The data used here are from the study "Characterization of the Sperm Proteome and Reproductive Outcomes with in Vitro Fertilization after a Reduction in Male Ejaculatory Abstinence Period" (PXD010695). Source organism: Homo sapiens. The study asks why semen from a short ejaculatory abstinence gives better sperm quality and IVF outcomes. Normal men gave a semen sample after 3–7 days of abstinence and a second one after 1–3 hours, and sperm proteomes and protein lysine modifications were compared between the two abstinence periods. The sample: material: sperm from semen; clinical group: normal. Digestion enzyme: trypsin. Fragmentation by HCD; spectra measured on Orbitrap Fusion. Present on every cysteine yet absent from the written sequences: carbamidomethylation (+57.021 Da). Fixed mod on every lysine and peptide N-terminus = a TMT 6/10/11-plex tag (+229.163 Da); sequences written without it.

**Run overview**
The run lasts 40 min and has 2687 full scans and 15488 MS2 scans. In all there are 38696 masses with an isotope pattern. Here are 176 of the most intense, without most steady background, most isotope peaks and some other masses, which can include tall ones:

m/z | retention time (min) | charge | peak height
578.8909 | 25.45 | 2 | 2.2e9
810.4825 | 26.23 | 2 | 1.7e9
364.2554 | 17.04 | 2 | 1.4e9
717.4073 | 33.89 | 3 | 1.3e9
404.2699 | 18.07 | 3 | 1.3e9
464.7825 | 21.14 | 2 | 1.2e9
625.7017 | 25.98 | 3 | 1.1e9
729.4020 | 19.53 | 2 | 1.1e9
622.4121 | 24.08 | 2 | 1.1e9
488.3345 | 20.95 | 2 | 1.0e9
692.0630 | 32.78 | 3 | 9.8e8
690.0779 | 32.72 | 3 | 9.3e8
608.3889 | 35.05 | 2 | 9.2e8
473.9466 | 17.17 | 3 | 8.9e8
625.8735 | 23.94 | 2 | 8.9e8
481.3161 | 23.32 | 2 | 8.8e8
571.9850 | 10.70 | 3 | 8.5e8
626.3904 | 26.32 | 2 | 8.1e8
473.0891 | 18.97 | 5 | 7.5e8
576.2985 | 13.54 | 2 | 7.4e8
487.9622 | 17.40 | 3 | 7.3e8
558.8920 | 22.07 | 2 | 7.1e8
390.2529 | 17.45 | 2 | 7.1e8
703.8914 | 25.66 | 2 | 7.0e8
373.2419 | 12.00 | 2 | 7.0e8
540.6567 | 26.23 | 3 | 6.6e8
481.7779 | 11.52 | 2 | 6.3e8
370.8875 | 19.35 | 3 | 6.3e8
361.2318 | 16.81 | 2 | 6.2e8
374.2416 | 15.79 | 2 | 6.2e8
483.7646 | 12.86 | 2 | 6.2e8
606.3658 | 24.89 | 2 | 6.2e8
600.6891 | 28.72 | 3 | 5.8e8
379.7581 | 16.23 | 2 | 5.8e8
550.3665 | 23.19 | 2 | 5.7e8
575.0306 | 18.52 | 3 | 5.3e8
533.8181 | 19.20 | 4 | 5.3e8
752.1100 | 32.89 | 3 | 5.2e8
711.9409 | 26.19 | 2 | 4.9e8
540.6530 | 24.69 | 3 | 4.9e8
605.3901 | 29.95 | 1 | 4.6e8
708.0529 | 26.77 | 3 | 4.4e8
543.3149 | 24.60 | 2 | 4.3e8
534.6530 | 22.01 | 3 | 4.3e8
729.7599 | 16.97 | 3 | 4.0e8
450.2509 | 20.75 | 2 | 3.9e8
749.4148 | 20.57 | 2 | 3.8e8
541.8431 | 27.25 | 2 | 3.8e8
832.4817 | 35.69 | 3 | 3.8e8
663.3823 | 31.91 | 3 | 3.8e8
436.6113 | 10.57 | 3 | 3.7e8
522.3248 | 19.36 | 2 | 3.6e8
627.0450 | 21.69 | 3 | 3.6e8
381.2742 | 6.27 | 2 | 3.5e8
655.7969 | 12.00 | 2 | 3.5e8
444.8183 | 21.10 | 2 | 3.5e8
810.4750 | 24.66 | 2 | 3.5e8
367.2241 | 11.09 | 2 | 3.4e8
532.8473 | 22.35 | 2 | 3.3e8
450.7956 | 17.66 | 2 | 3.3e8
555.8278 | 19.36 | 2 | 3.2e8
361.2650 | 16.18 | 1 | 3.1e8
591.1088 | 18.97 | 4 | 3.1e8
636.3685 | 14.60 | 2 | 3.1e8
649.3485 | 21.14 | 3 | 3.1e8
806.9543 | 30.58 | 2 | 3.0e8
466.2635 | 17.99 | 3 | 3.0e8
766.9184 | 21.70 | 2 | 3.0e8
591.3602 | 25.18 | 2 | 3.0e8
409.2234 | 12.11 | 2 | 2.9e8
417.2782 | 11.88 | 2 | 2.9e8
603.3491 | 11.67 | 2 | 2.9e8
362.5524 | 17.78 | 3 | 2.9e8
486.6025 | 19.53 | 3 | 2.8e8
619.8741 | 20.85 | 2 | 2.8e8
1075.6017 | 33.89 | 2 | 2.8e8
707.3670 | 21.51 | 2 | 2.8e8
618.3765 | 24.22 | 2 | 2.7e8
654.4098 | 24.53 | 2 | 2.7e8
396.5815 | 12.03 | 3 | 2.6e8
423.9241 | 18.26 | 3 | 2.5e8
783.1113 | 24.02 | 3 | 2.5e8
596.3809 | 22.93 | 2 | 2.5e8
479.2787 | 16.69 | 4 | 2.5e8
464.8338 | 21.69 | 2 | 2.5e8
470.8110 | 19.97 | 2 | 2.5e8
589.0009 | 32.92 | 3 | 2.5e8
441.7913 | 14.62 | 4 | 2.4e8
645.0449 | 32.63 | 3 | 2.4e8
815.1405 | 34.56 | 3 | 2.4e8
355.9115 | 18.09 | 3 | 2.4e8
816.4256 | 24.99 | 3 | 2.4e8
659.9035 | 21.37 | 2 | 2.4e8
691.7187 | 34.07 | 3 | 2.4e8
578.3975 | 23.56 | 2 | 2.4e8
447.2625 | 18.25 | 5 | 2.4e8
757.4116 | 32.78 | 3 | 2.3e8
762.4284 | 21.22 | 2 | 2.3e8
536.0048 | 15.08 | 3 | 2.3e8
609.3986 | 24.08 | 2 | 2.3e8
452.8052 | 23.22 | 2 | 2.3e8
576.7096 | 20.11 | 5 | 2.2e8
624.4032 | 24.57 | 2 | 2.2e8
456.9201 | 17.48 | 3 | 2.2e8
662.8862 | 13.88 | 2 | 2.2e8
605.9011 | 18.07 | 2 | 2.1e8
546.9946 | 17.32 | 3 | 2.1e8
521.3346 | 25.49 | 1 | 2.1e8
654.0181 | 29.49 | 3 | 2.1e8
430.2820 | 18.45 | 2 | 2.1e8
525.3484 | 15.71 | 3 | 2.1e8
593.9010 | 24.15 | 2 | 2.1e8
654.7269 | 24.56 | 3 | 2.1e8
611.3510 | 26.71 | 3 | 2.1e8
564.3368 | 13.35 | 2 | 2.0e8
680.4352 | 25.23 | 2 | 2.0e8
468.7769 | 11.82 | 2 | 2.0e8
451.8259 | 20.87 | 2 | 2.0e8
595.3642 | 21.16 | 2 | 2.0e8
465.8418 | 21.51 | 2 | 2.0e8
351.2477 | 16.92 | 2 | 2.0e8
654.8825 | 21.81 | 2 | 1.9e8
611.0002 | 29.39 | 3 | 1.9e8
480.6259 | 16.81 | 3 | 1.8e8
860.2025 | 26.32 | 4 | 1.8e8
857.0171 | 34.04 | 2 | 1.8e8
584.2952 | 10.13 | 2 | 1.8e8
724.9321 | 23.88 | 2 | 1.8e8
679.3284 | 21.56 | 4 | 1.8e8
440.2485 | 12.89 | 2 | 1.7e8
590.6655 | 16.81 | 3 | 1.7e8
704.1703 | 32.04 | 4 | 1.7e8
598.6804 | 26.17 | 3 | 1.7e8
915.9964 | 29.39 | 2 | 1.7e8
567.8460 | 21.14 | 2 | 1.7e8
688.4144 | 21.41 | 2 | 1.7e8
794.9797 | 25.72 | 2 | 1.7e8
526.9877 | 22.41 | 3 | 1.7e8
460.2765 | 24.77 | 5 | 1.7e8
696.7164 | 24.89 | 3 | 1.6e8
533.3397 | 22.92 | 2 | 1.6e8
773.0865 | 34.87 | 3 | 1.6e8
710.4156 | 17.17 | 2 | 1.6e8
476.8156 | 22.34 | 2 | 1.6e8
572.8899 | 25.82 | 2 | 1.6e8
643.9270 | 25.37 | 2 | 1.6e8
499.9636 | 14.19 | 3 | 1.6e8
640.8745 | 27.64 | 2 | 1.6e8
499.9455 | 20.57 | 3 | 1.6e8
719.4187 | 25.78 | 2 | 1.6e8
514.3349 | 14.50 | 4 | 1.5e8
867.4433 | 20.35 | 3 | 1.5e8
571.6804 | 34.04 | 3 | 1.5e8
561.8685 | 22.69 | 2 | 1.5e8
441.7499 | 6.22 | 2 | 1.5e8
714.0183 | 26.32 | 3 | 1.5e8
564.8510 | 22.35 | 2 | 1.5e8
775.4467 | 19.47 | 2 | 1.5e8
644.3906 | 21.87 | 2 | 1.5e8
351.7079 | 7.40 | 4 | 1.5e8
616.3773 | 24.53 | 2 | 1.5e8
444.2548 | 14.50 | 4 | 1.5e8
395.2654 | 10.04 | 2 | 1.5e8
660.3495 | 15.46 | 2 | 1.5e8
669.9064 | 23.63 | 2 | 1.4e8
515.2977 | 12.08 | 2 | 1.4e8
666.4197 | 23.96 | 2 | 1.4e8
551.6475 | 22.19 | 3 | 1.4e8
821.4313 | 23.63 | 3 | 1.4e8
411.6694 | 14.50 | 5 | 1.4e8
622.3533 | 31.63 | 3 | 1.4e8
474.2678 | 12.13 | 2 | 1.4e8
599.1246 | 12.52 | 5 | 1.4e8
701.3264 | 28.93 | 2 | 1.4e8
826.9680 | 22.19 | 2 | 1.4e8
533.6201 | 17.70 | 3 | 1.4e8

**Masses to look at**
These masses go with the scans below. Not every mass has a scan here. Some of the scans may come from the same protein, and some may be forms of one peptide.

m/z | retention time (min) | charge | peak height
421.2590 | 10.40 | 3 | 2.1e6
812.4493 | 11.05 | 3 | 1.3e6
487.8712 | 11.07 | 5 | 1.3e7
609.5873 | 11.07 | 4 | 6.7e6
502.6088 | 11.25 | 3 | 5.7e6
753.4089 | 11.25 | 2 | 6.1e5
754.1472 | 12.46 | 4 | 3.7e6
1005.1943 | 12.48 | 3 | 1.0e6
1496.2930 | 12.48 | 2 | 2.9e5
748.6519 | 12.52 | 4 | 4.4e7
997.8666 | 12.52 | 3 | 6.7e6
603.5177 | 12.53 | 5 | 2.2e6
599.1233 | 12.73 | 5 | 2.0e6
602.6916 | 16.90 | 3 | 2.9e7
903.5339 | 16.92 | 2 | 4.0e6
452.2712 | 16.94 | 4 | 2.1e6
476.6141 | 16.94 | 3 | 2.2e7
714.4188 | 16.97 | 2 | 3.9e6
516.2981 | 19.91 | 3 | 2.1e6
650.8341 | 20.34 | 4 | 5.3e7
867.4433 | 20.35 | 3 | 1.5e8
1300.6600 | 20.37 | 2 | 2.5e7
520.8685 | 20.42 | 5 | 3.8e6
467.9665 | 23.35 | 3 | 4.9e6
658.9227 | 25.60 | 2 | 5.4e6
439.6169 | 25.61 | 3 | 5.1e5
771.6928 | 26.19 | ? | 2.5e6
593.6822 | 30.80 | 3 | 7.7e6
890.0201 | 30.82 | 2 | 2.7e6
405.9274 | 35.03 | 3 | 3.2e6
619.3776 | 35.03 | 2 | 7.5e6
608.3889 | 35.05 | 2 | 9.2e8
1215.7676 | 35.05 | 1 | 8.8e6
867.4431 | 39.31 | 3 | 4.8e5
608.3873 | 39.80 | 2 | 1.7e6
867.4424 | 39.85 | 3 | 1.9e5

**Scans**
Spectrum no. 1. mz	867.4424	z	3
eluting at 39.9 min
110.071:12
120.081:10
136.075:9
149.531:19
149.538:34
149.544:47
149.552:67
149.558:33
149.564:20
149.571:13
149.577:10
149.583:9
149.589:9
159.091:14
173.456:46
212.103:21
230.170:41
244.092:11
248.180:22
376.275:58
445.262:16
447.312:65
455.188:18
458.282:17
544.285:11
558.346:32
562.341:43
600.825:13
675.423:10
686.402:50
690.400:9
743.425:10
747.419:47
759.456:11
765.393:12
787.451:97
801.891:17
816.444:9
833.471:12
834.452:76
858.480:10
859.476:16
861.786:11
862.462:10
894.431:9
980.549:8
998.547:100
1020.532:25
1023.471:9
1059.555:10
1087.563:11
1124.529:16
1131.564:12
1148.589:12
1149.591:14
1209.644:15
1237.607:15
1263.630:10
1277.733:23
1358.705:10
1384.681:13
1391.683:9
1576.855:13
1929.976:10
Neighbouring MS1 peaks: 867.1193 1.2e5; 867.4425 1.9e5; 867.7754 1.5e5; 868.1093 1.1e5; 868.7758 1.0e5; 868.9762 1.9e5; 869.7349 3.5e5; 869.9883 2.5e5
Interpretation: SQIQTPNPNQDQWSGQN[+0.9840]AK
Chance of being right: 99%
Fragment assignments: 998.55 is b7, 787.45 is b5, 834.45 is y6, 447.31 is y2, 376.28 is y1, 686.40 is b4, 747.42 is y5, 562.34 is y3, 230.17 is cleaved tag, 558.35 is b3, 1020.53 is y7, 212.10 is internal PN, 455.19 is internal PNQD, 801.89 is y12(2+), 445.26 is b2, 1209.64 is b9, 1149.59 is y8+i, 159.09 is imm W, 1131.56 is y8-NH3, 1148.59 is y8, 759.46 is a5, 244.09 is internal QD, 1263.63 is y9, 690.40 is y4, 816.44 is y6-H2O, 1391.68 is y10

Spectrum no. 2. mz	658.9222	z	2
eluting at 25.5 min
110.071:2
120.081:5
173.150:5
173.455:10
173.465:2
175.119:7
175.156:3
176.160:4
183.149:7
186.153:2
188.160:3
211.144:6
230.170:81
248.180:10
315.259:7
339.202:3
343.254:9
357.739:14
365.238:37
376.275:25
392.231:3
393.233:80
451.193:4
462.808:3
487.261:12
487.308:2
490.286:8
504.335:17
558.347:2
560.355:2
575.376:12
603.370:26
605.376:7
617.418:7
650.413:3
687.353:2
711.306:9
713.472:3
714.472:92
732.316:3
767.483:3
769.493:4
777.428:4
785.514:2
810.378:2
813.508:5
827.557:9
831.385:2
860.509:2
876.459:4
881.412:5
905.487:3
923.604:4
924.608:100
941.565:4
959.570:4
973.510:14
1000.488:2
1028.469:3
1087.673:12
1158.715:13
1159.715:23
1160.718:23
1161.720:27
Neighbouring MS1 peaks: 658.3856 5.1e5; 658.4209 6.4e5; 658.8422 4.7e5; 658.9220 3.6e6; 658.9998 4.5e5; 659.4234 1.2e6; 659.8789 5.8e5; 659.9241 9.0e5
Interpretation: YPLPLQK
Chance of being right: 99%
Fragment assignments: 924.61 is y6, 714.47 is y4, 230.17 is cleaved tag, 393.23 is b1, 365.24 is a1, 603.37 is b3, 376.28 is y1, 504.34 is y2, 357.74 is y4(2+), 575.38 is a3, 827.56 is y5, 490.29 is b2, 617.42 is y3, 183.15 is internal PL-CO, 211.14 is internal PL, 813.51 is b5, 941.57 is b6, 650.41 is prec-NH3(2+), 339.20 is internal PLQ, 462.81 is y6(2+), 487.31 is y2-NH3, 785.51 is a5

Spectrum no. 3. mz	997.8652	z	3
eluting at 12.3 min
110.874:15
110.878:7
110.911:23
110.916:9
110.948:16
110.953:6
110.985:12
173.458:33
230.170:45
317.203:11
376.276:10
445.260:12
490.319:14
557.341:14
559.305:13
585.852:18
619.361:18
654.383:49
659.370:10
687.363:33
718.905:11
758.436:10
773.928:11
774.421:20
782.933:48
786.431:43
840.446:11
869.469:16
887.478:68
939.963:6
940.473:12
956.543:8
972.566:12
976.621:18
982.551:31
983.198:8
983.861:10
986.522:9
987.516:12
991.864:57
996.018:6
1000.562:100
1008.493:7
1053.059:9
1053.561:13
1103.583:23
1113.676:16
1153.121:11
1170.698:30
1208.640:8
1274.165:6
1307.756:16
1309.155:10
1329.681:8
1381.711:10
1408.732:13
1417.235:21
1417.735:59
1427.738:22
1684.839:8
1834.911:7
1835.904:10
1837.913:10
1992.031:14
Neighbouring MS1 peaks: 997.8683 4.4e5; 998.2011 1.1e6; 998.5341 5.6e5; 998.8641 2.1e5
Interpretation: SQNQVTIPSQDQEHGHKENK
Chance of being right: 99%
Fragment assignments: 1000.56 is b7, 887.48 is b6, 991.86 is prec-H2O(3+), 654.38 is y7(2+), 782.93 is y9(2+), 230.17 is cleaved tag, 786.43 is b5, 687.36 is b4, 982.55 is b7-H2O, 1170.70 is y6, 1103.58 is y15(2+), 1427.74 is b11, 774.42 is y9-NH3(2+), 585.85 is y6(2+), 619.36 is y3, 976.62 is y4, 869.47 is b6-H2O, 1113.68 is y5, 1307.76 is y7, 490.32 is y2, 557.34 is y5(2+), 1992.03 is y13, 559.31 is b3, 1053.56 is y14(2+)+i, 940.47 is b15(2+)+i, 987.52 is y13-H2O(2+), 972.57 is a7, 445.26 is b2, 1153.12 is y16(2+), 840.45 is y10(2+), 317.20 is b1, 773.93 is y9-H2O(2+), 718.91 is y8(2+), 758.44 is a5, 376.28 is y1, 659.37 is a4, 1053.06 is y14(2+), 1684.84 is b13, 1208.64 is y17-NH3(2+), 1329.68 is y19-NH3(2+), 1008.49 is b16(2+), 939.96 is b15(2+), 1274.17 is y18(2+)

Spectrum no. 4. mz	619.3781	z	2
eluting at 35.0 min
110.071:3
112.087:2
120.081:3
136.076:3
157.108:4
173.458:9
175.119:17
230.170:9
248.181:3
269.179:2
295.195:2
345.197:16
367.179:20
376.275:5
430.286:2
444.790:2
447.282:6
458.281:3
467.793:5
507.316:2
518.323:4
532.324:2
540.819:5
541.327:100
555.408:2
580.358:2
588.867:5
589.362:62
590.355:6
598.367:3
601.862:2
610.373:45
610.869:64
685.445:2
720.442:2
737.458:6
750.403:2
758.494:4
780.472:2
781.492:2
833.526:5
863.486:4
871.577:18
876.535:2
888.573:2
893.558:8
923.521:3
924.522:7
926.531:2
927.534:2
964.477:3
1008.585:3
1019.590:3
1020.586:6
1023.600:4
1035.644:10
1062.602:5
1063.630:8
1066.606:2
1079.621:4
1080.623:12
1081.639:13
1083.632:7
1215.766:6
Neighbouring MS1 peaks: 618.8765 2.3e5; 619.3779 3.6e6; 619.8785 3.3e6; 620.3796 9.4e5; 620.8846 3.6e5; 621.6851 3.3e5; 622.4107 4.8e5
Interpretation: not identified

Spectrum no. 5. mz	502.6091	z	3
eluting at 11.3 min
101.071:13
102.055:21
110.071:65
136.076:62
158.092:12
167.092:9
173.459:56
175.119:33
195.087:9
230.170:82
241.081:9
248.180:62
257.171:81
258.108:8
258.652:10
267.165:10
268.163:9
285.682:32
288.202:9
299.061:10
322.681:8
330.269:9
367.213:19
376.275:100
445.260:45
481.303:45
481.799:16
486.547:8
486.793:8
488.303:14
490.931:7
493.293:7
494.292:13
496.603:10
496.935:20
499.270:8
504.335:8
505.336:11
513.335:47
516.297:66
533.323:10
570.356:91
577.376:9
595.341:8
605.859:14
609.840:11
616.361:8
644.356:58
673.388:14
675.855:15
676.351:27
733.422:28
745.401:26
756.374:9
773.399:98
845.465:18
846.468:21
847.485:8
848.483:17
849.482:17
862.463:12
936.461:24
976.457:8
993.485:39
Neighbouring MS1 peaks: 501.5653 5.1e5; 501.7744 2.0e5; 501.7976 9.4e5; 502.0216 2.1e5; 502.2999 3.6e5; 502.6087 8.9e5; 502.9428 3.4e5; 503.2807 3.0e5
Interpretation: SQAQEYGHK
Chance of being right: 99%
Fragment assignments: 376.28 is y1, 773.40 is b5, 570.36 is y3, 230.17 is cleaved tag, 257.17 is y2(2+), 516.30 is b3, 110.07 is imm H, 136.08 is imm Y, 644.36 is b4, 513.34 is y2, 445.26 is b2, 993.49 is b7, 285.68 is y3(2+), 733.42 is y4, 745.40 is a5, 936.46 is b6, 102.06 is imm E, 496.94 is prec-NH3(3+), 367.21 is y4(2+), 488.30 is a3, 101.07 is imm Q, 862.46 is y5, 496.60 is prec-H2O(3+), 756.37 is b5-NH3, 195.09 is internal GH, 167.09 is internal GH-CO, 976.46 is b7-NH3, 499.27 is b3-NH3, 258.11 is internal QE, 616.36 is a4

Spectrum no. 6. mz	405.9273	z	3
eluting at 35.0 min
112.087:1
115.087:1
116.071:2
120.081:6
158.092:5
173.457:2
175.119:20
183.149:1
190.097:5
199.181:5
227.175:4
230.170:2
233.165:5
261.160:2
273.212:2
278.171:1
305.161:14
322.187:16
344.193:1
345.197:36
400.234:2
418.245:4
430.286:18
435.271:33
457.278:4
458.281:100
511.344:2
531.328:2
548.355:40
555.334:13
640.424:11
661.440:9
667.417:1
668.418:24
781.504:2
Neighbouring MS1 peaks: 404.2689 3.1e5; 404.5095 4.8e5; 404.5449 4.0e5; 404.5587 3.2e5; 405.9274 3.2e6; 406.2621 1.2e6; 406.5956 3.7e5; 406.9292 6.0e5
Interpretation: DLPLLLFR
Chance of being right: 99%
Fragment assignments: 458.28 is b2, 548.36 is y4, 345.20 is b1, 435.27 is y3, 668.42 is b4, 175.12 is y1, 430.29 is a2, 322.19 is y2, 305.16 is y2-NH3, 555.33 is b3, 640.42 is a4, 661.44 is y5, 120.08 is imm F, 199.18 is internal LL-CO, 158.09 is y1-NH3, 233.17 is internal LF-CO, 227.18 is internal LL, 418.25 is y3-NH3, 261.16 is internal LF, 531.33 is y4-NH3, 781.50 is b5, 230.17 is cleaved tag, 112.09 is imm R-NH3

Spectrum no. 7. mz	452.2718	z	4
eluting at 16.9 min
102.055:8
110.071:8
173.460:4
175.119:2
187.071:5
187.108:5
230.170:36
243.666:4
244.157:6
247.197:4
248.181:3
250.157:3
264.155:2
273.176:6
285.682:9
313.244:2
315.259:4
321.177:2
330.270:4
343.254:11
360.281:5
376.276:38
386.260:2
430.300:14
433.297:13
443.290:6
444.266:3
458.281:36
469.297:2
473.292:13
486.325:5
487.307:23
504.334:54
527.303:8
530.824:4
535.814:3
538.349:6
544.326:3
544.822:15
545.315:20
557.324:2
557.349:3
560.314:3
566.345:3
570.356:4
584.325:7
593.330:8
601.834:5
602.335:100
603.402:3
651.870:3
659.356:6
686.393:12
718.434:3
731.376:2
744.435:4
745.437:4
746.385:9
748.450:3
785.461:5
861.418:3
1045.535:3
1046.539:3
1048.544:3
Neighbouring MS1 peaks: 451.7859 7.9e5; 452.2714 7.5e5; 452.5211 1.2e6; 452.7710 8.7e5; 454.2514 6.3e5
Interpretation: LN[+0.9840]SGEKDVQK
Chance of being right: 99%
Fragment assignments: 602.34 is b4, 504.33 is y2, 376.28 is y1, 458.28 is b2, 230.17 is cleaved tag, 487.31 is y2-NH3, 545.32 is b3, 544.82 is b6(2+), 473.29 is internal KD, 343.25 is b1, 593.33 is b7-H2O(2+), 102.06 is imm E, 527.30 is b3-H2O, 584.33 is b4-H2O, 659.36 is internal GEKD, 538.35 is y5(2+), 244.16 is y2-NH3(2+), 486.33 is y2-H2O, 187.07 is internal GE, 315.26 is a1, 651.87 is b8(2+), 544.33 is internal GEK, 603.40 is y3, 718.43 is y4, 535.81 is b6-H2O(2+), 731.38 is b5

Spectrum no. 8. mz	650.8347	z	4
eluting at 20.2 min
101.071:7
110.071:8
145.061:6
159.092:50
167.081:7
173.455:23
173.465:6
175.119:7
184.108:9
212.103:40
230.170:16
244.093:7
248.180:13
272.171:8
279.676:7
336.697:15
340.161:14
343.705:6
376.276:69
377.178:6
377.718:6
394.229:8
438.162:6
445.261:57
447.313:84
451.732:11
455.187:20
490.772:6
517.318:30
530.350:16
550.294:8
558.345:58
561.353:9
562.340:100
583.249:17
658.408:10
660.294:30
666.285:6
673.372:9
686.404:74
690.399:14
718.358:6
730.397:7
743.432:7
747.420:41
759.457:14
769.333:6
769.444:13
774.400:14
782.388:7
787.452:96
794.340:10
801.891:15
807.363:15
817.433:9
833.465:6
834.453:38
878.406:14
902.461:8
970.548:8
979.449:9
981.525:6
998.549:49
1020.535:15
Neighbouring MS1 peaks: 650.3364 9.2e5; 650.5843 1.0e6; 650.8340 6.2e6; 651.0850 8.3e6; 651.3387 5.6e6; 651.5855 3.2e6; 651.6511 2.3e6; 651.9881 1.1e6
Same neutral mass as scan 1, at another charge, but 20 min earlier. The peaks in common include scan 1's y1, y2, y3, y4, y5, y6, y7 and y12(2+).
Interpretation: SQIQTPNPNQDQWSGQN[+0.9840]AK
Chance of being right: 98%
Fragment assignments: 562.34 is y3, 787.45 is b5, 447.31 is y2, 686.40 is b4, 376.28 is y1, 558.35 is b3, 445.26 is b2, 159.09 is imm W, 998.55 is b7, 747.42 is y5, 212.10 is internal PN, 834.45 is y6, 455.19 is internal PNQD, 583.25 is internal PNQDQ, 230.17 is cleaved tag, 530.35 is a3, 1020.54 is y7, 801.89 is y12(2+), 340.16 is internal PNQ, 759.46 is a5, 690.40 is y4, 769.44 is b5-H2O, 658.41 is a4, 673.37 is y4-NH3, 817.43 is y6-NH3, 184.11 is internal PN-CO, 970.55 is a7, 730.40 is y5-NH3, 244.09 is internal QD, 101.07 is imm Q, 666.29 is internal PNPNQD, 981.53 is b7-NH3, 145.06 is internal SG

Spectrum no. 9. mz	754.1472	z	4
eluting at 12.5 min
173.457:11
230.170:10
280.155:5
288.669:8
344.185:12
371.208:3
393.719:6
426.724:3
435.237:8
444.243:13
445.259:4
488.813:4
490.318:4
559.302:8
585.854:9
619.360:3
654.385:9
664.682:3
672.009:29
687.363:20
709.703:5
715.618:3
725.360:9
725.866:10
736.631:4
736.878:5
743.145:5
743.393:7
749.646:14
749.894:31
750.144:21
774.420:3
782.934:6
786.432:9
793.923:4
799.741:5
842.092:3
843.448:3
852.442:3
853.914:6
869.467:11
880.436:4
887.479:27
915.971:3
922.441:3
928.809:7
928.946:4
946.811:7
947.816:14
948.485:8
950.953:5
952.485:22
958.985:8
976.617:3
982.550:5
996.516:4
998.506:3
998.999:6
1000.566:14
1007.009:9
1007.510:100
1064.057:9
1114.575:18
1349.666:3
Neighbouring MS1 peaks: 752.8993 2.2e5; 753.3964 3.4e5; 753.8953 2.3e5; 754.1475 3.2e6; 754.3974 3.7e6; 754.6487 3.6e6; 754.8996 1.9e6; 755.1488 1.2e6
Relative to scan 3, the neutral mass is about 21.99 Da heavier. Recurring here: scan 3's b6, b7, y2, y3, y4, y6(2+), y7(2+) and y9(2+). Moved by the same mass, divided by the ion's charge: scan 3's b15(2+) to 950.95, y14(2+) to 1064.06, y15(2+) to 1114.58.
Interpretation: SQNQVTIPSQDQEHGHKENK, carrying a sodium ion in place of a proton (+21.982 Da) at an undetermined site
Chance of being right: 90%
Fragment assignments: 1007.51 is y13(2+), 749.89 is prec-NH3(4+), 672.01 is y13(3+), 887.48 is b6, 750.14 is prec-NH3(4+)+i, 687.36 is b4, 1114.58 is y15(2+), 749.65 is prec-H2O(4+), 1000.57 is b7, 869.47 is b6-H2O, 230.17 is cleaved tag, 786.43 is b5, 654.39 is y7(2+), 585.85 is y6(2+), 1064.06 is y14(2+), 958.99 is y12(2+), 559.30 is b3, 743.39 is y15(3+), 782.93 is y9(2+), 999.00 is y13-NH3(2+), 950.95 is b15(2+), 709.70 is y14(3+), 982.55 is b7-H2O, 445.26 is b2, 488.81 is y4(2+), 490.32 is y2, 619.36 is y3, 922.44 is b14(2+), 842.09 is b18(3+), 998.51 is y13-H2O(2+), 774.42 is y9-NH3(2+), 976.62 is y4

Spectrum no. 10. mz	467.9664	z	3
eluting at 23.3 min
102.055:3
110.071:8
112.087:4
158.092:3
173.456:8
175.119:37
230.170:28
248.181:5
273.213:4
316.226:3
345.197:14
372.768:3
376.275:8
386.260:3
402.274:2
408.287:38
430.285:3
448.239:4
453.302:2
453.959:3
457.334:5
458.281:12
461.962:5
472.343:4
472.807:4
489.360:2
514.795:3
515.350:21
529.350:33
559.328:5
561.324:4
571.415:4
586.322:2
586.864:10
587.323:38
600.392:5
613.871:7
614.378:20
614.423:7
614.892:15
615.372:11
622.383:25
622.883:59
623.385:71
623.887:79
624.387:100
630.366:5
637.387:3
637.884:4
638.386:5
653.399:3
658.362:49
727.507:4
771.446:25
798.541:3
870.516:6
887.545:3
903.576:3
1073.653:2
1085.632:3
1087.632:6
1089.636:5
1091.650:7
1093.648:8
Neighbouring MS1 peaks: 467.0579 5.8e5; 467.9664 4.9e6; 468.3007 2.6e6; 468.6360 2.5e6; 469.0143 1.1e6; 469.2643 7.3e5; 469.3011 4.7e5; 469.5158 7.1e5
Interpretation: DLEALVKR
Chance of being right: 99%
Fragment assignments: 658.36 is b4, 408.29 is y5(2+), 587.32 is b3, 175.12 is y1, 529.35 is y7(2+), 230.17 is cleaved tag, 771.45 is b5, 515.35 is y2-NH3, 345.20 is b1, 458.28 is b2, 614.42 is y3-NH3, 870.52 is b6, 461.96 is prec-H2O(3+), 559.33 is a3, 630.37 is a4, 112.09 is imm R-NH3, 472.81 is y6(2+), 727.51 is y4-NH3, 158.09 is y1-NH3, 430.29 is a2, 102.06 is imm E, 798.54 is y5-NH3, 316.23 is y3(2+), 372.77 is y4(2+)

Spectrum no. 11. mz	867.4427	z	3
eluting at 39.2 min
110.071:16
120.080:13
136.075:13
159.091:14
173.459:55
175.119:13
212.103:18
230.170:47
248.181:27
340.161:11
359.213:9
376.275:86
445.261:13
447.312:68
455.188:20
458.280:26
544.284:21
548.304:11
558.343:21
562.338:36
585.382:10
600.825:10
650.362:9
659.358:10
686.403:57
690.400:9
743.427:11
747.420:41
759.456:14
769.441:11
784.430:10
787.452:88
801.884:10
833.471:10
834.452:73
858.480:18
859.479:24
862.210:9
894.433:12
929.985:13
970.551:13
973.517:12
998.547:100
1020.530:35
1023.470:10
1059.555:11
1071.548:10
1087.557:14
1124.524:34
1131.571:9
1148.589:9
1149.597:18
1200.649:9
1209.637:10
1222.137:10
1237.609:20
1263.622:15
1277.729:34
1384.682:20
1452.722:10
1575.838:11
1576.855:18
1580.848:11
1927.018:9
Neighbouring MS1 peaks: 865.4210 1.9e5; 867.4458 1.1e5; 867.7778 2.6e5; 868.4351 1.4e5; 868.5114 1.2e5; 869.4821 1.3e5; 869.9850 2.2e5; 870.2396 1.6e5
The same precursor as scan 1. Recurring here: scan 1's y3, y4, y5, y6, y7, y8, y9 and y12(2+).
Interpretation: SQIQTPNPNQDQWSGQN[+0.9840]AK
Chance of being right: 99%
Fragment assignments: 998.55 is b7, 787.45 is b5, 376.28 is y1, 834.45 is y6, 447.31 is y2, 686.40 is b4, 230.17 is cleaved tag, 747.42 is y5, 562.34 is y3, 1020.53 is y7, 558.34 is b3, 455.19 is internal PNQD, 212.10 is internal PN, 1263.62 is y9, 159.09 is imm W, 759.46 is a5, 970.55 is a7, 445.26 is b2, 769.44 is b5-H2O, 340.16 is internal PNQ, 1209.64 is b9, 1452.72 is b11, 801.88 is y12(2+), 1148.59 is y8, 690.40 is y4, 1131.57 is y8-NH3

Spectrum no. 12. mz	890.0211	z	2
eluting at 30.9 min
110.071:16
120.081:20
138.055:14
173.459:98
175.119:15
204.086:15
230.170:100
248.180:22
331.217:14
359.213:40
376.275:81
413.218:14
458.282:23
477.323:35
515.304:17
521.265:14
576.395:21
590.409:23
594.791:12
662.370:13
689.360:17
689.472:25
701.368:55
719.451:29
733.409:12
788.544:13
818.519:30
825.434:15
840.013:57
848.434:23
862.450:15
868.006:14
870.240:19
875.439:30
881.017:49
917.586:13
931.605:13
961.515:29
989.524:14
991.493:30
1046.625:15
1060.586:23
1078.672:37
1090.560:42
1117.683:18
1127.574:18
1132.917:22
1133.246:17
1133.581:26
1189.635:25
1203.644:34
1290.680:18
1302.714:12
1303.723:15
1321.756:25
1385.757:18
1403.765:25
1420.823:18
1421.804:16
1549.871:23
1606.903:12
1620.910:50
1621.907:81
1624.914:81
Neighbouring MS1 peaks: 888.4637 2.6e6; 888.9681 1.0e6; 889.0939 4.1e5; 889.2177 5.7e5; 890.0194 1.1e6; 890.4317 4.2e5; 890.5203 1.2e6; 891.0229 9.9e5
Interpretation: EVGFAEEVLVTK
Chance of being right: 99%
Fragment assignments: 230.17 is cleaved tag, 376.28 is y1, 881.02 is prec-H2O(2+), 1090.56 is b8, 359.21 is b1, 477.32 is y2, 1203.64 is b9, 991.49 is b7, 1321.76 is y10, 689.47 is y4, 1403.77 is b11, 458.28 is b2, 576.40 is y3, 120.08 is imm F, 1385.76 is b11-H2O, 1420.82 is y11, 515.30 is b3, 1046.63 is y7, 862.45 is b6, 1303.72 is b10+i, 331.22 is a1, 917.59 is y6, 662.37 is b4, 788.54 is y5, 733.41 is b5, 1302.71 is b10

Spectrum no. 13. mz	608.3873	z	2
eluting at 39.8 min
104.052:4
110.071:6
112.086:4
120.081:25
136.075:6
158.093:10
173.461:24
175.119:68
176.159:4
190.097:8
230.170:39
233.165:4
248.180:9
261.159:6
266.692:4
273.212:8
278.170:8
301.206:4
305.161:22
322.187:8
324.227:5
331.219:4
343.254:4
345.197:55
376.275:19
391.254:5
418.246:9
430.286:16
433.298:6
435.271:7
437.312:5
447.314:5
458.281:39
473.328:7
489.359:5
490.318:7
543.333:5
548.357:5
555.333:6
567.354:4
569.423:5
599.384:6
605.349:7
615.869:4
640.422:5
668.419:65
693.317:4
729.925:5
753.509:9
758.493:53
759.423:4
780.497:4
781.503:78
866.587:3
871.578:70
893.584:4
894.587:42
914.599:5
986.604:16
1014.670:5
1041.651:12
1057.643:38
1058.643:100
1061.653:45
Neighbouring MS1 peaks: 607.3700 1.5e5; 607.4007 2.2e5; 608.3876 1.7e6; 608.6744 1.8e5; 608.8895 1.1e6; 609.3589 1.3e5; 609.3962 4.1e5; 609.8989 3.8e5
Same neutral mass as scan 6, in a different charge state, but 5 min later. Recurring here: that scan's b2, b3, b4, b5, y1, y2, y3 and y4.
Interpretation: DLPLLLFR
Chance of being right: 99%
Fragment assignments: 781.50 is b5, 871.58 is y7, 175.12 is y1, 668.42 is b4, 345.20 is b1, 758.49 is y6, 894.59 is b6, 230.17 is cleaved tag, 458.28 is b2, 120.08 is imm F, 305.16 is y2-NH3, 430.29 is a2, 1041.65 is b7, 158.09 is y1-NH3, 418.25 is y3-NH3, 753.51 is a5, 322.19 is y2, 435.27 is y3, 261.16 is internal LF, 555.33 is b3, 599.38 is prec-H2O(2+), 324.23 is internal LPL, 437.31 is internal LPLL, 640.42 is a4, 548.36 is y4, 233.17 is internal LF-CO, 112.09 is imm R-NH3, 866.59 is a6

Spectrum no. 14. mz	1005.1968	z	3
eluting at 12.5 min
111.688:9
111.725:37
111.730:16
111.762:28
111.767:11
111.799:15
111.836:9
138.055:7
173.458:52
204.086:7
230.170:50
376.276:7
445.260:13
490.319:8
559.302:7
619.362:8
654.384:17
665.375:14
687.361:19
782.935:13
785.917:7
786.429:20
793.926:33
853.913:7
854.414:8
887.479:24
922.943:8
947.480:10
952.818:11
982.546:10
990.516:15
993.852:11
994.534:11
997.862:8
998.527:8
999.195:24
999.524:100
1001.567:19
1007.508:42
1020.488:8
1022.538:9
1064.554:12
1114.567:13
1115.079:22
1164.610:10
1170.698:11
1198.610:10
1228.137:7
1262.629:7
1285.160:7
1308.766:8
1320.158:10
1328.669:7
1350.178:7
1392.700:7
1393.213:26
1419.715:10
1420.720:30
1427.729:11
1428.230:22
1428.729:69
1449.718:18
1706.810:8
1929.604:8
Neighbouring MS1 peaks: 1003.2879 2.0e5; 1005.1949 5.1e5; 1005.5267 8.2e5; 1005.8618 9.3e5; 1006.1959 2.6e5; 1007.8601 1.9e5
The same neutral mass as scan 9, in a different charge state and at about the same time. A modification may sit on another residue here, which would move the fragments between the two sites. Recurring here: that scan's b4, b5, b6, y2, y3, y7(2+), y13(2+) and y15(2+).
Interpretation: SQNQVTIPSQDQEHGHKENK with a sodium ion in place of a proton (+21.982 Da); the site is not settled
Chance of being right: 90%
Fragment assignments: 999.52 is prec-NH3(3+), 230.17 is cleaved tag, 1007.51 is y13(2+), 793.93 is y9(2+), 887.48 is b6, 999.20 is prec-H2O(3+), 786.43 is b5, 687.36 is b4, 654.38 is y7(2+), 1114.57 is y15(2+), 445.26 is b2, 1170.70 is y6, 1427.73 is b11, 982.55 is b7-H2O, 619.36 is y3, 490.32 is y2, 1706.81 is b13, 559.30 is b3, 1262.63 is b18(2+), 1228.14 is y17(2+), 1285.16 is y18(2+), 376.28 is y1

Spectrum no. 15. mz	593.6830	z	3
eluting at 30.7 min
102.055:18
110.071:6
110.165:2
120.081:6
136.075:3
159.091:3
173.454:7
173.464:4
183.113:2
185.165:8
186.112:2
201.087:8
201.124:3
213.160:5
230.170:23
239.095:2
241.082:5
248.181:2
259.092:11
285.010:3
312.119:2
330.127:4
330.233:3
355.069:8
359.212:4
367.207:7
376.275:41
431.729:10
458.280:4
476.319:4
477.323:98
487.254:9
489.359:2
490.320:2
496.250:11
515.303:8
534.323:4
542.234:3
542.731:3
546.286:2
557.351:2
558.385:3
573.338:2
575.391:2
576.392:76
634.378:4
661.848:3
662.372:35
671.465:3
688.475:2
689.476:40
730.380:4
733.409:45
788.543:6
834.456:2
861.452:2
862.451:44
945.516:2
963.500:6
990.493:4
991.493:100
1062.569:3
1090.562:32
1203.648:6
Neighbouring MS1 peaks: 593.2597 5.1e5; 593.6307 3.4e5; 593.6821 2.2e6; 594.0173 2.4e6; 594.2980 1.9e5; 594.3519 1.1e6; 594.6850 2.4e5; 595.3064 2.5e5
The same neutral mass as scan 12, in a different charge state and at about the same time. Recurring here: that scan's b7, b8, b9, y1, y2, y3, y4 and y5.
Interpretation: EVGFAEEVLVTK
Chance of being right: 99%
Fragment assignments: 991.49 is b7, 477.32 is y2, 576.39 is y3, 733.41 is b5, 862.45 is b6, 376.28 is y1, 689.48 is y4, 662.37 is b4, 1090.56 is b8, 230.17 is cleaved tag, 102.06 is imm E, 259.09 is internal EE, 201.09 is internal AE, 185.17 is internal VL-CO, 515.30 is b3, 963.50 is a7, 120.08 is imm F, 1203.65 is b9, 788.54 is y5, 213.16 is internal VL, 241.08 is internal EE-H2O, 634.38 is a4, 458.28 is b2, 330.13 is internal AEE, 359.21 is b1, 201.12 is internal VT, 1062.57 is a8, 558.39 is y3-H2O, 671.47 is y4-H2O, 312.12 is internal AEE-H2O, 834.46 is a6, 183.11 is internal VT-H2O

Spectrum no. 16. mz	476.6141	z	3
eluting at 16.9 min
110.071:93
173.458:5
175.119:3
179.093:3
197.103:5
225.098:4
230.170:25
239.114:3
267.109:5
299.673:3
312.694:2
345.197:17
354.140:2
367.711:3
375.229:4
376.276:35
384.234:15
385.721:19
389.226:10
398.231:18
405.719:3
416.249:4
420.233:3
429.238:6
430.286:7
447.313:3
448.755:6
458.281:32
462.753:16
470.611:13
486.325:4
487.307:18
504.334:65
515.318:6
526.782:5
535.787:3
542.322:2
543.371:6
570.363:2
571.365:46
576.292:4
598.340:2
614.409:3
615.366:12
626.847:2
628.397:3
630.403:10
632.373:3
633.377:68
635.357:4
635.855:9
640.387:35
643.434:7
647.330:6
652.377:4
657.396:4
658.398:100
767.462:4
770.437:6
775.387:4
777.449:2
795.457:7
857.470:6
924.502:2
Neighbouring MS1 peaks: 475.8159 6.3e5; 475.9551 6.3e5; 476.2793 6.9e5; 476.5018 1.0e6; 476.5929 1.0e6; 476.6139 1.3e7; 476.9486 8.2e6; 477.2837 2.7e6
Interpretation: DLLSHEQK
Chance of being right: 99%
Fragment assignments: 658.40 is b4, 110.07 is imm H, 633.38 is y3, 504.33 is y2, 571.37 is b3, 640.39 is b4-H2O, 376.28 is y1, 458.28 is b2, 230.17 is cleaved tag, 385.72 is y4(2+), 398.23 is b5(2+), 487.31 is y2-NH3, 345.20 is b1, 462.75 is b6(2+), 470.61 is prec-H2O(3+), 615.37 is y3-H2O, 389.23 is b5-H2O(2+), 630.40 is a4, 430.29 is a2, 795.46 is b5, 543.37 is a3, 770.44 is y4, 429.24 is y5(2+), 857.47 is y5, 197.10 is internal SH-CO, 526.78 is b7(2+), 267.11 is internal HE, 486.33 is y2-H2O, 225.10 is internal SH, 767.46 is a5, 239.11 is internal HE-CO, 420.23 is y5-H2O(2+), 924.50 is b6, 777.45 is b5-H2O, 354.14 is internal SHE, 542.32 is y7(2+)

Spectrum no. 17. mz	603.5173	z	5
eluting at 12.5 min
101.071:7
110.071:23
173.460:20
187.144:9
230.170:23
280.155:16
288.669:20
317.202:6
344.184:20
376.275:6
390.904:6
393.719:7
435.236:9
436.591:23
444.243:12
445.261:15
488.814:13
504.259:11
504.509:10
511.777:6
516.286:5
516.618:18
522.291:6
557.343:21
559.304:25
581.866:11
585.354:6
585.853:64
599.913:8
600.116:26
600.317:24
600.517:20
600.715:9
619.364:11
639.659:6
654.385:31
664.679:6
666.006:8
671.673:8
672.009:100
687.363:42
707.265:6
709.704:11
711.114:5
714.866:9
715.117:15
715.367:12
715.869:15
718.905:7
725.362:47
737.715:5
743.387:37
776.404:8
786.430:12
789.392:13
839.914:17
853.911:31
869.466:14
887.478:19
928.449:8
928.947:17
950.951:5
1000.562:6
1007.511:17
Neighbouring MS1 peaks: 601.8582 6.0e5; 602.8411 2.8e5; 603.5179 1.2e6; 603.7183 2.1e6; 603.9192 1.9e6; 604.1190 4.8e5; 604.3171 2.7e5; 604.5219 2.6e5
The same neutral mass as scan 9, at another charge and at about the same time. Recurring here: that scan's y3, y4(2+), y6(2+), y7(2+), y13(2+), y13(3+), y14(3+) and y15(3+).
Interpretation: SQNQVTIPSQDQEHGHKENK with a sodium ion in place of a proton (+21.982 Da); the site is not settled
Chance of being right: 90%
Fragment assignments: 672.01 is y13(3+), 585.85 is y6(2+), 687.36 is b4, 743.39 is y15(3+), 654.39 is y7(2+), 600.12 is prec-NH3(5+), 559.30 is b3, 600.32 is prec-NH3(5+)+i, 110.07 is imm H, 230.17 is cleaved tag, 436.59 is y7(3+), 557.34 is y5(2+), 600.52 is prec-NH3(5+)+2i, 887.48 is b6, 1007.51 is y13(2+), 445.26 is b2, 869.47 is b6-H2O, 488.81 is y4(2+), 786.43 is b5, 709.70 is y14(3+), 619.36 is y3, 600.72 is prec-NH3(5+)+3i, 599.91 is prec-H2O(5+), 776.40 is y16(3+), 718.91 is y8(2+), 101.07 is imm Q, 390.90 is y6(3+), 317.20 is b1, 1000.56 is b7, 522.29 is y9(3+), 707.27 is internal PSQD[+21.9819]QE, 639.66 is y12(3+), 376.28 is y1, 950.95 is b15(2+)

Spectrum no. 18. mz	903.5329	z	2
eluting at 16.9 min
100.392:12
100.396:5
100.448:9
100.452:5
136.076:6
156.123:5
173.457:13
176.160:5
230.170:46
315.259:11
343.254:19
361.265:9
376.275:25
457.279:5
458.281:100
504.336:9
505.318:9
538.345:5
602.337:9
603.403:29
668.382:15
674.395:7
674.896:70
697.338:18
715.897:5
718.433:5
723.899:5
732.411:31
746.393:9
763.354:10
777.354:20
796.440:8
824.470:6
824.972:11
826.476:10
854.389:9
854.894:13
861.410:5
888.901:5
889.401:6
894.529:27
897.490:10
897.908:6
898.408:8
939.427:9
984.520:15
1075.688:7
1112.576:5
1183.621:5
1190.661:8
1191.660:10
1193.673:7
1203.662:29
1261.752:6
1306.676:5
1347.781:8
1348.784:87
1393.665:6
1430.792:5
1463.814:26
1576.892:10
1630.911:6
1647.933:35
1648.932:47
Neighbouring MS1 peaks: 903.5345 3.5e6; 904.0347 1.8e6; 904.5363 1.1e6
Same neutral mass as scan 7, at another charge and at about the same time. The peaks in common include scan 7's b1, b2, b4, y1, y2, y3, y4 and y5(2+).
Interpretation: LN[+0.9840]SGEKDVQK
Chance of being right: 99%
Fragment assignments: 458.28 is b2, 1348.78 is y8, 674.90 is y8(2+), 230.17 is cleaved tag, 732.41 is y9(2+), 1203.66 is b7, 603.40 is y3, 894.53 is prec-H2O(2+), 1463.81 is y9, 376.28 is y1, 343.25 is b1, 315.26 is a1, 504.34 is y2, 602.34 is b4, 1075.69 is y5, 1261.75 is y7, 1430.79 is b9, 723.90 is y9-NH3(2+), 718.43 is y4, 538.35 is y5(2+), 715.90 is b9(2+)

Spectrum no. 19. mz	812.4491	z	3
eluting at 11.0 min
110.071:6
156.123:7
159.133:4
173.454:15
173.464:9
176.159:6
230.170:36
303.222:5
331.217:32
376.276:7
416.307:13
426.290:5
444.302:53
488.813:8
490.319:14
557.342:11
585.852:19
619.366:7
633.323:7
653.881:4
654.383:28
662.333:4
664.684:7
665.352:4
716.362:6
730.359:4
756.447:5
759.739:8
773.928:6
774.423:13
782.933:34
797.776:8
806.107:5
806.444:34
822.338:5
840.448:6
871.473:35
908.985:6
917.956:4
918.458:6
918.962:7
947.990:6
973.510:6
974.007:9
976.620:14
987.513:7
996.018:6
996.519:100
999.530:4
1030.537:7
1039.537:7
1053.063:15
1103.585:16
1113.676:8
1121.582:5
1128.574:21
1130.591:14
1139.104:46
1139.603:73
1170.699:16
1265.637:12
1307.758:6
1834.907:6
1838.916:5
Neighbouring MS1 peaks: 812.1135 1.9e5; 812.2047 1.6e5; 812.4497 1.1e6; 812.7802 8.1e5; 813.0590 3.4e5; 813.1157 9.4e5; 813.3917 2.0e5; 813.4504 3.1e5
Against scan 3, this peptide measures about 556.25 Da lighter. The peaks in common include that scan's y5(2+), y6, y6(2+), y7, y7(2+), y9(2+), y10(2+) and y14(2+). Shifted by that mass, divided by the ion's charge: that scan's b11 to 871.47 (b6 here), b13 to 1128.57 (b8 here), b16(2+) to 730.36 (b11(2+) here).
Interpretation: TIPSQDQEHGHKENK
Chance of being right: 99%
Fragment assignments: 996.52 is y13(2+), 444.30 is b2, 230.17 is cleaved tag, 871.47 is b6, 806.44 is prec-H2O(3+), 782.93 is y9(2+), 331.22 is b1, 654.38 is y7(2+), 1128.57 is b8, 585.85 is y6(2+), 1170.70 is y6, 1053.06 is y14(2+), 976.62 is y4, 490.32 is y2, 416.31 is a2, 774.42 is y9-NH3(2+), 1265.64 is b9, 557.34 is y5(2+), 974.01 is b13(2+)+i, 488.81 is y4(2+), 1113.68 is y5, 987.51 is y13-H2O(2+), 664.68 is y13(3+), 1030.54 is b14(2+), 633.32 is b9(2+), 376.28 is y1, 619.37 is y3, 1307.76 is y7, 110.07 is imm H, 840.45 is y10(2+), 908.99 is b12(2+), 973.51 is b13(2+), 947.99 is y12(2+), 773.93 is y9-H2O(2+), 303.22 is a1, 756.45 is b5, 426.29 is b2-H2O, 999.53 is b7, 730.36 is b11(2+)

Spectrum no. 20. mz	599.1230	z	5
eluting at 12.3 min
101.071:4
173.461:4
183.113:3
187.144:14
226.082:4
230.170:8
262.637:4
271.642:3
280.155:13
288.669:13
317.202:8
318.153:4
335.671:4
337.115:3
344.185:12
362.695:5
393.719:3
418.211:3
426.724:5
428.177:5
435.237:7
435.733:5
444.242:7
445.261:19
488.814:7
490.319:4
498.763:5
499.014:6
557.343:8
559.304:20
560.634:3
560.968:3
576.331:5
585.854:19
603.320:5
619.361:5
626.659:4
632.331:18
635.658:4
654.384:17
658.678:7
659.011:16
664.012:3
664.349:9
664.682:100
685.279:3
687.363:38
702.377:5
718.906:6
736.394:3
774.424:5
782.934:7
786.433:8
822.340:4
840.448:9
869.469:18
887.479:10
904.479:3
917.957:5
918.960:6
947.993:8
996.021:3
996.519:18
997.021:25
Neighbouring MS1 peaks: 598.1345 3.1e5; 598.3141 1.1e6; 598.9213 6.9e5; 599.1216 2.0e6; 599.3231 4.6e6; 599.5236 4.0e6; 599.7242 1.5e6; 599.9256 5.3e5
Same neutral mass as scan 3, in a different charge state and at about the same time. The peaks in common include scan 3's y2, y3, y5(2+), y6(2+), y7(2+), y8(2+), y9(2+) and y10(2+).
Interpretation: SQNQVTIPSQDQEHGHKENK
Chance of being right: 99%
Fragment assignments: 664.68 is y13(3+), 687.36 is b4, 997.02 is y13(2+)+i, 559.30 is b3, 585.85 is y6(2+), 445.26 is b2, 632.33 is y12(3+), 869.47 is b6-H2O, 996.52 is y13(2+), 654.38 is y7(2+), 887.48 is b6, 840.45 is y10(2+), 557.34 is y5(2+), 786.43 is b5, 947.99 is y12(2+), 317.20 is b1, 230.17 is cleaved tag, 782.93 is y9(2+), 488.81 is y4(2+), 718.91 is y8(2+), 428.18 is internal PSQD, 619.36 is y3, 603.32 is y11(3+), 774.42 is y9-NH3(2+), 702.38 is y14(3+), 101.07 is imm Q, 490.32 is y2, 560.97 is y10(3+)+i, 904.48 is y11(2+), 560.63 is y10(3+), 685.28 is internal PSQDQE

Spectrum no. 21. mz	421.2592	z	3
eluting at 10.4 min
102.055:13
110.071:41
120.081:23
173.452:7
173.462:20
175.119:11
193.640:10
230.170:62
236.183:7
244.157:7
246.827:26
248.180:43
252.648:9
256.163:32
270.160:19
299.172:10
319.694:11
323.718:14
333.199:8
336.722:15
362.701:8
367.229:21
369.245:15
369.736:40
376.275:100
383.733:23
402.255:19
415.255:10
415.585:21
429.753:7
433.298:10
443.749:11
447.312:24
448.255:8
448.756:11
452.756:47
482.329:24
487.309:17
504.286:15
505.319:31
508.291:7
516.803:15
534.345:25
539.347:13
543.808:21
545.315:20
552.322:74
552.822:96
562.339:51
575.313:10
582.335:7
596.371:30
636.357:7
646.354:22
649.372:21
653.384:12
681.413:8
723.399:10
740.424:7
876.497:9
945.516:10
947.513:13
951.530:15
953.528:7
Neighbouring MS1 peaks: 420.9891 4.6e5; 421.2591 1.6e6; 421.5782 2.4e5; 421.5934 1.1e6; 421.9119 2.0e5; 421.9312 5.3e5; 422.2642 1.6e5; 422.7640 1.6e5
Interpretation: RLNSGEK
Chance of being right: 99%
Fragment assignments: 376.28 is y1, 230.17 is cleaved tag, 562.34 is y3, 505.32 is y2, 596.37 is b3-NH3, 482.33 is b2-NH3, 649.37 is y4, 415.59 is prec-NH3(3+), 545.32 is y3-NH3, 487.31 is y2-H2O, 102.06 is imm E, 443.75 is b6(2+), 415.26 is prec-H2O(3+), 193.64 is b1(2+), 876.50 is y6, 740.42 is b5-NH3, 244.16 is y2-H2O(2+)

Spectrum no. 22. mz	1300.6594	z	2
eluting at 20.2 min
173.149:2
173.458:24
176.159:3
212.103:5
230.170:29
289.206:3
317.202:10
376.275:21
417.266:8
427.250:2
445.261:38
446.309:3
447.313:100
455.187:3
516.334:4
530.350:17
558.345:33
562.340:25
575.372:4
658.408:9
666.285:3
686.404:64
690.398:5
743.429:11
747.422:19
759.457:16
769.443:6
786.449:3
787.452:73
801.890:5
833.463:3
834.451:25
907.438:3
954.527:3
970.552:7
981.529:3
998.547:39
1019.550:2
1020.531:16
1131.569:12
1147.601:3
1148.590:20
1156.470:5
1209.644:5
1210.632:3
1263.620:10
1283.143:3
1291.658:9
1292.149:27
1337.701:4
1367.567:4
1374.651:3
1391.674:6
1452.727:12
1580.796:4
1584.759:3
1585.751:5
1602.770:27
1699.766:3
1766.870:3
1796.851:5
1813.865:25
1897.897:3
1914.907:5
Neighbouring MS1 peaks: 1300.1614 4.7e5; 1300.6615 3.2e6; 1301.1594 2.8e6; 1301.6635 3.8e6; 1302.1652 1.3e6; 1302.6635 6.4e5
Same neutral mass as scan 1, at another charge, but 20 min earlier. The peaks in common include scan 1's y4, y5, y6, y7, y8, y9, y10 and y12(2+).
Interpretation: SQIQTPNPNQDQWSGQN[+0.9840]AK
Chance of being right: 99%
Fragment assignments: 447.31 is y2, 787.45 is b5, 686.40 is b4, 998.55 is b7, 445.26 is b2, 558.35 is b3, 230.17 is cleaved tag, 1292.15 is prec-NH3(2+), 1602.77 is y12, 1813.87 is y14, 834.45 is y6, 562.34 is y3, 376.28 is y1, 1148.59 is y8, 747.42 is y5, 530.35 is a3, 759.46 is a5, 1020.53 is y7, 1452.73 is b11, 1131.57 is y8-NH3, 317.20 is b1, 1263.62 is y9, 1291.66 is prec-H2O(2+), 658.41 is a4, 417.27 is a2, 970.55 is a7, 769.44 is b5-H2O, 1391.67 is y10, 1585.75 is y12-NH3, 801.89 is y12(2+), 1209.64 is b9, 1914.91 is y15, 690.40 is y4, 212.10 is internal PN, 1796.85 is y14-NH3, 1337.70 is b10, 1580.80 is b12, 981.53 is b7-NH3, 1584.76 is y12-H2O, 907.44 is y14(2+), 666.29 is internal PNPNQD, 1897.90 is y15-NH3, 1374.65 is y10-NH3, 455.19 is internal PNQD, 1766.87 is b13, 289.21 is a1, 427.25 is b2-H2O

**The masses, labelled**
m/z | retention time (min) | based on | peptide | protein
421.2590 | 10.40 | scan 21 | RLNSGEK | SEMG2
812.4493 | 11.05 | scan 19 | TIPSQDQEHGHKENK | SEMG2
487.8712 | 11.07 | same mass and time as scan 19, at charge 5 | TIPSQDQEHGHKENK | SEMG2
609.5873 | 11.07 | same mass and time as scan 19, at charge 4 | TIPSQDQEHGHKENK | SEMG2
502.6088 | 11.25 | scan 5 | SQAQEYGHK | SEMG2
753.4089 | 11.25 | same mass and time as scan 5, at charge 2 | SQAQEYGHK | SEMG2
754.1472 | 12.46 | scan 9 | SQNQVTIPSQDQEHGHKENK with a sodium ion in place of a proton (+21.982 Da); the site is not settled | SEMG2
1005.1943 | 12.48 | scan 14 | SQNQVTIPSQDQEHGHKENK with a sodium ion in place of a proton (+21.982 Da) (unlocalised) | SEMG2
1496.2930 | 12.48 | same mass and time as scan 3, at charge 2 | SQNQVTIPSQDQEHGHKENK | SEMG2
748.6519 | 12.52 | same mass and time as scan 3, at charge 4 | SQNQVTIPSQDQEHGHKENK | SEMG2
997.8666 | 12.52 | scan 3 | SQNQVTIPSQDQEHGHKENK | SEMG2
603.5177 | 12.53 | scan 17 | SQNQVTIPSQDQEHGHKENK with a sodium ion in place of a proton (+21.982 Da); the site is not settled | SEMG2
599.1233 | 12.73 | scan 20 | SQNQVTIPSQDQEHGHKENK | SEMG2
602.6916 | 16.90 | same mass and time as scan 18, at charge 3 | LN[+0.9840]SGEKDVQK | SEMG2
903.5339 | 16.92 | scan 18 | LN[+0.9840]SGEKDVQK | SEMG2
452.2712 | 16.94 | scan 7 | LN[+0.9840]SGEKDVQK | SEMG2
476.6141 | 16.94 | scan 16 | DLLSHEQK | SEMG2 (or a close relative)
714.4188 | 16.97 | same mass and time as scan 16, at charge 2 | DLLSHEQK | SEMG2 (or a close relative)
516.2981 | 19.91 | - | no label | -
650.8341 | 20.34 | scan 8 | SQIQTPNPNQDQWSGQN[+0.9840]AK | SEMG2
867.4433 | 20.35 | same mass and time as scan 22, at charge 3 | SQIQTPNPNQDQWSGQN[+0.9840]AK | SEMG2
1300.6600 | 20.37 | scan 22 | SQIQTPNPNQDQWSGQN[+0.9840]AK | SEMG2
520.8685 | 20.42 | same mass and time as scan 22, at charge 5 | SQIQTPNPNQDQWSGQN[+0.9840]AK | SEMG2
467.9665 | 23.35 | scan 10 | DLEALVKR | CFAP57
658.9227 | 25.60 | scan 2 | YPLPLQK | CFAP57
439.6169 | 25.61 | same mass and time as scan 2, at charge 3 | YPLPLQK | CFAP57
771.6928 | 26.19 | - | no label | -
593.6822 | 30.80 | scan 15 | EVGFAEEVLVTK | CFAP57
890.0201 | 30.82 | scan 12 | EVGFAEEVLVTK | CFAP57
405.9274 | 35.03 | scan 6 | DLPLLLFR | PHGDH
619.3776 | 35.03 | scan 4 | no label | -
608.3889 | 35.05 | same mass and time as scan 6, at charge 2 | DLPLLLFR | PHGDH
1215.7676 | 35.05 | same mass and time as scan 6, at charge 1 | DLPLLLFR | PHGDH
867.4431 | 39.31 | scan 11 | SQIQTPNPNQDQWSGQN[+0.9840]AK | SEMG2
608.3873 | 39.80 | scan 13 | DLPLLLFR | PHGDH
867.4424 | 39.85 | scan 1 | SQIQTPNPNQDQWSGQN[+0.9840]AK | SEMG2

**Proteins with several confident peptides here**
- Scans 1, 3, 5, 7, 8, 9, 11, 14, 16, 17, 18, 19, 20, 21 and 22: 7 peptides of Semenogelin-2 (SEMG2, Q02383). These scans cover residues 394-402, 417-427, 446-465, 506-524 and 536-543 of its 582 residues. 1 of the peptides could also come from a close relative.
- Scans 2, 10, 12 and 15: 3 peptides of Cilia- and flagella-associated protein 57 (CFAP57, Q96MR6). These scans cover residues 623-629, 680-691 and 1045-1052 of its 1250 residues.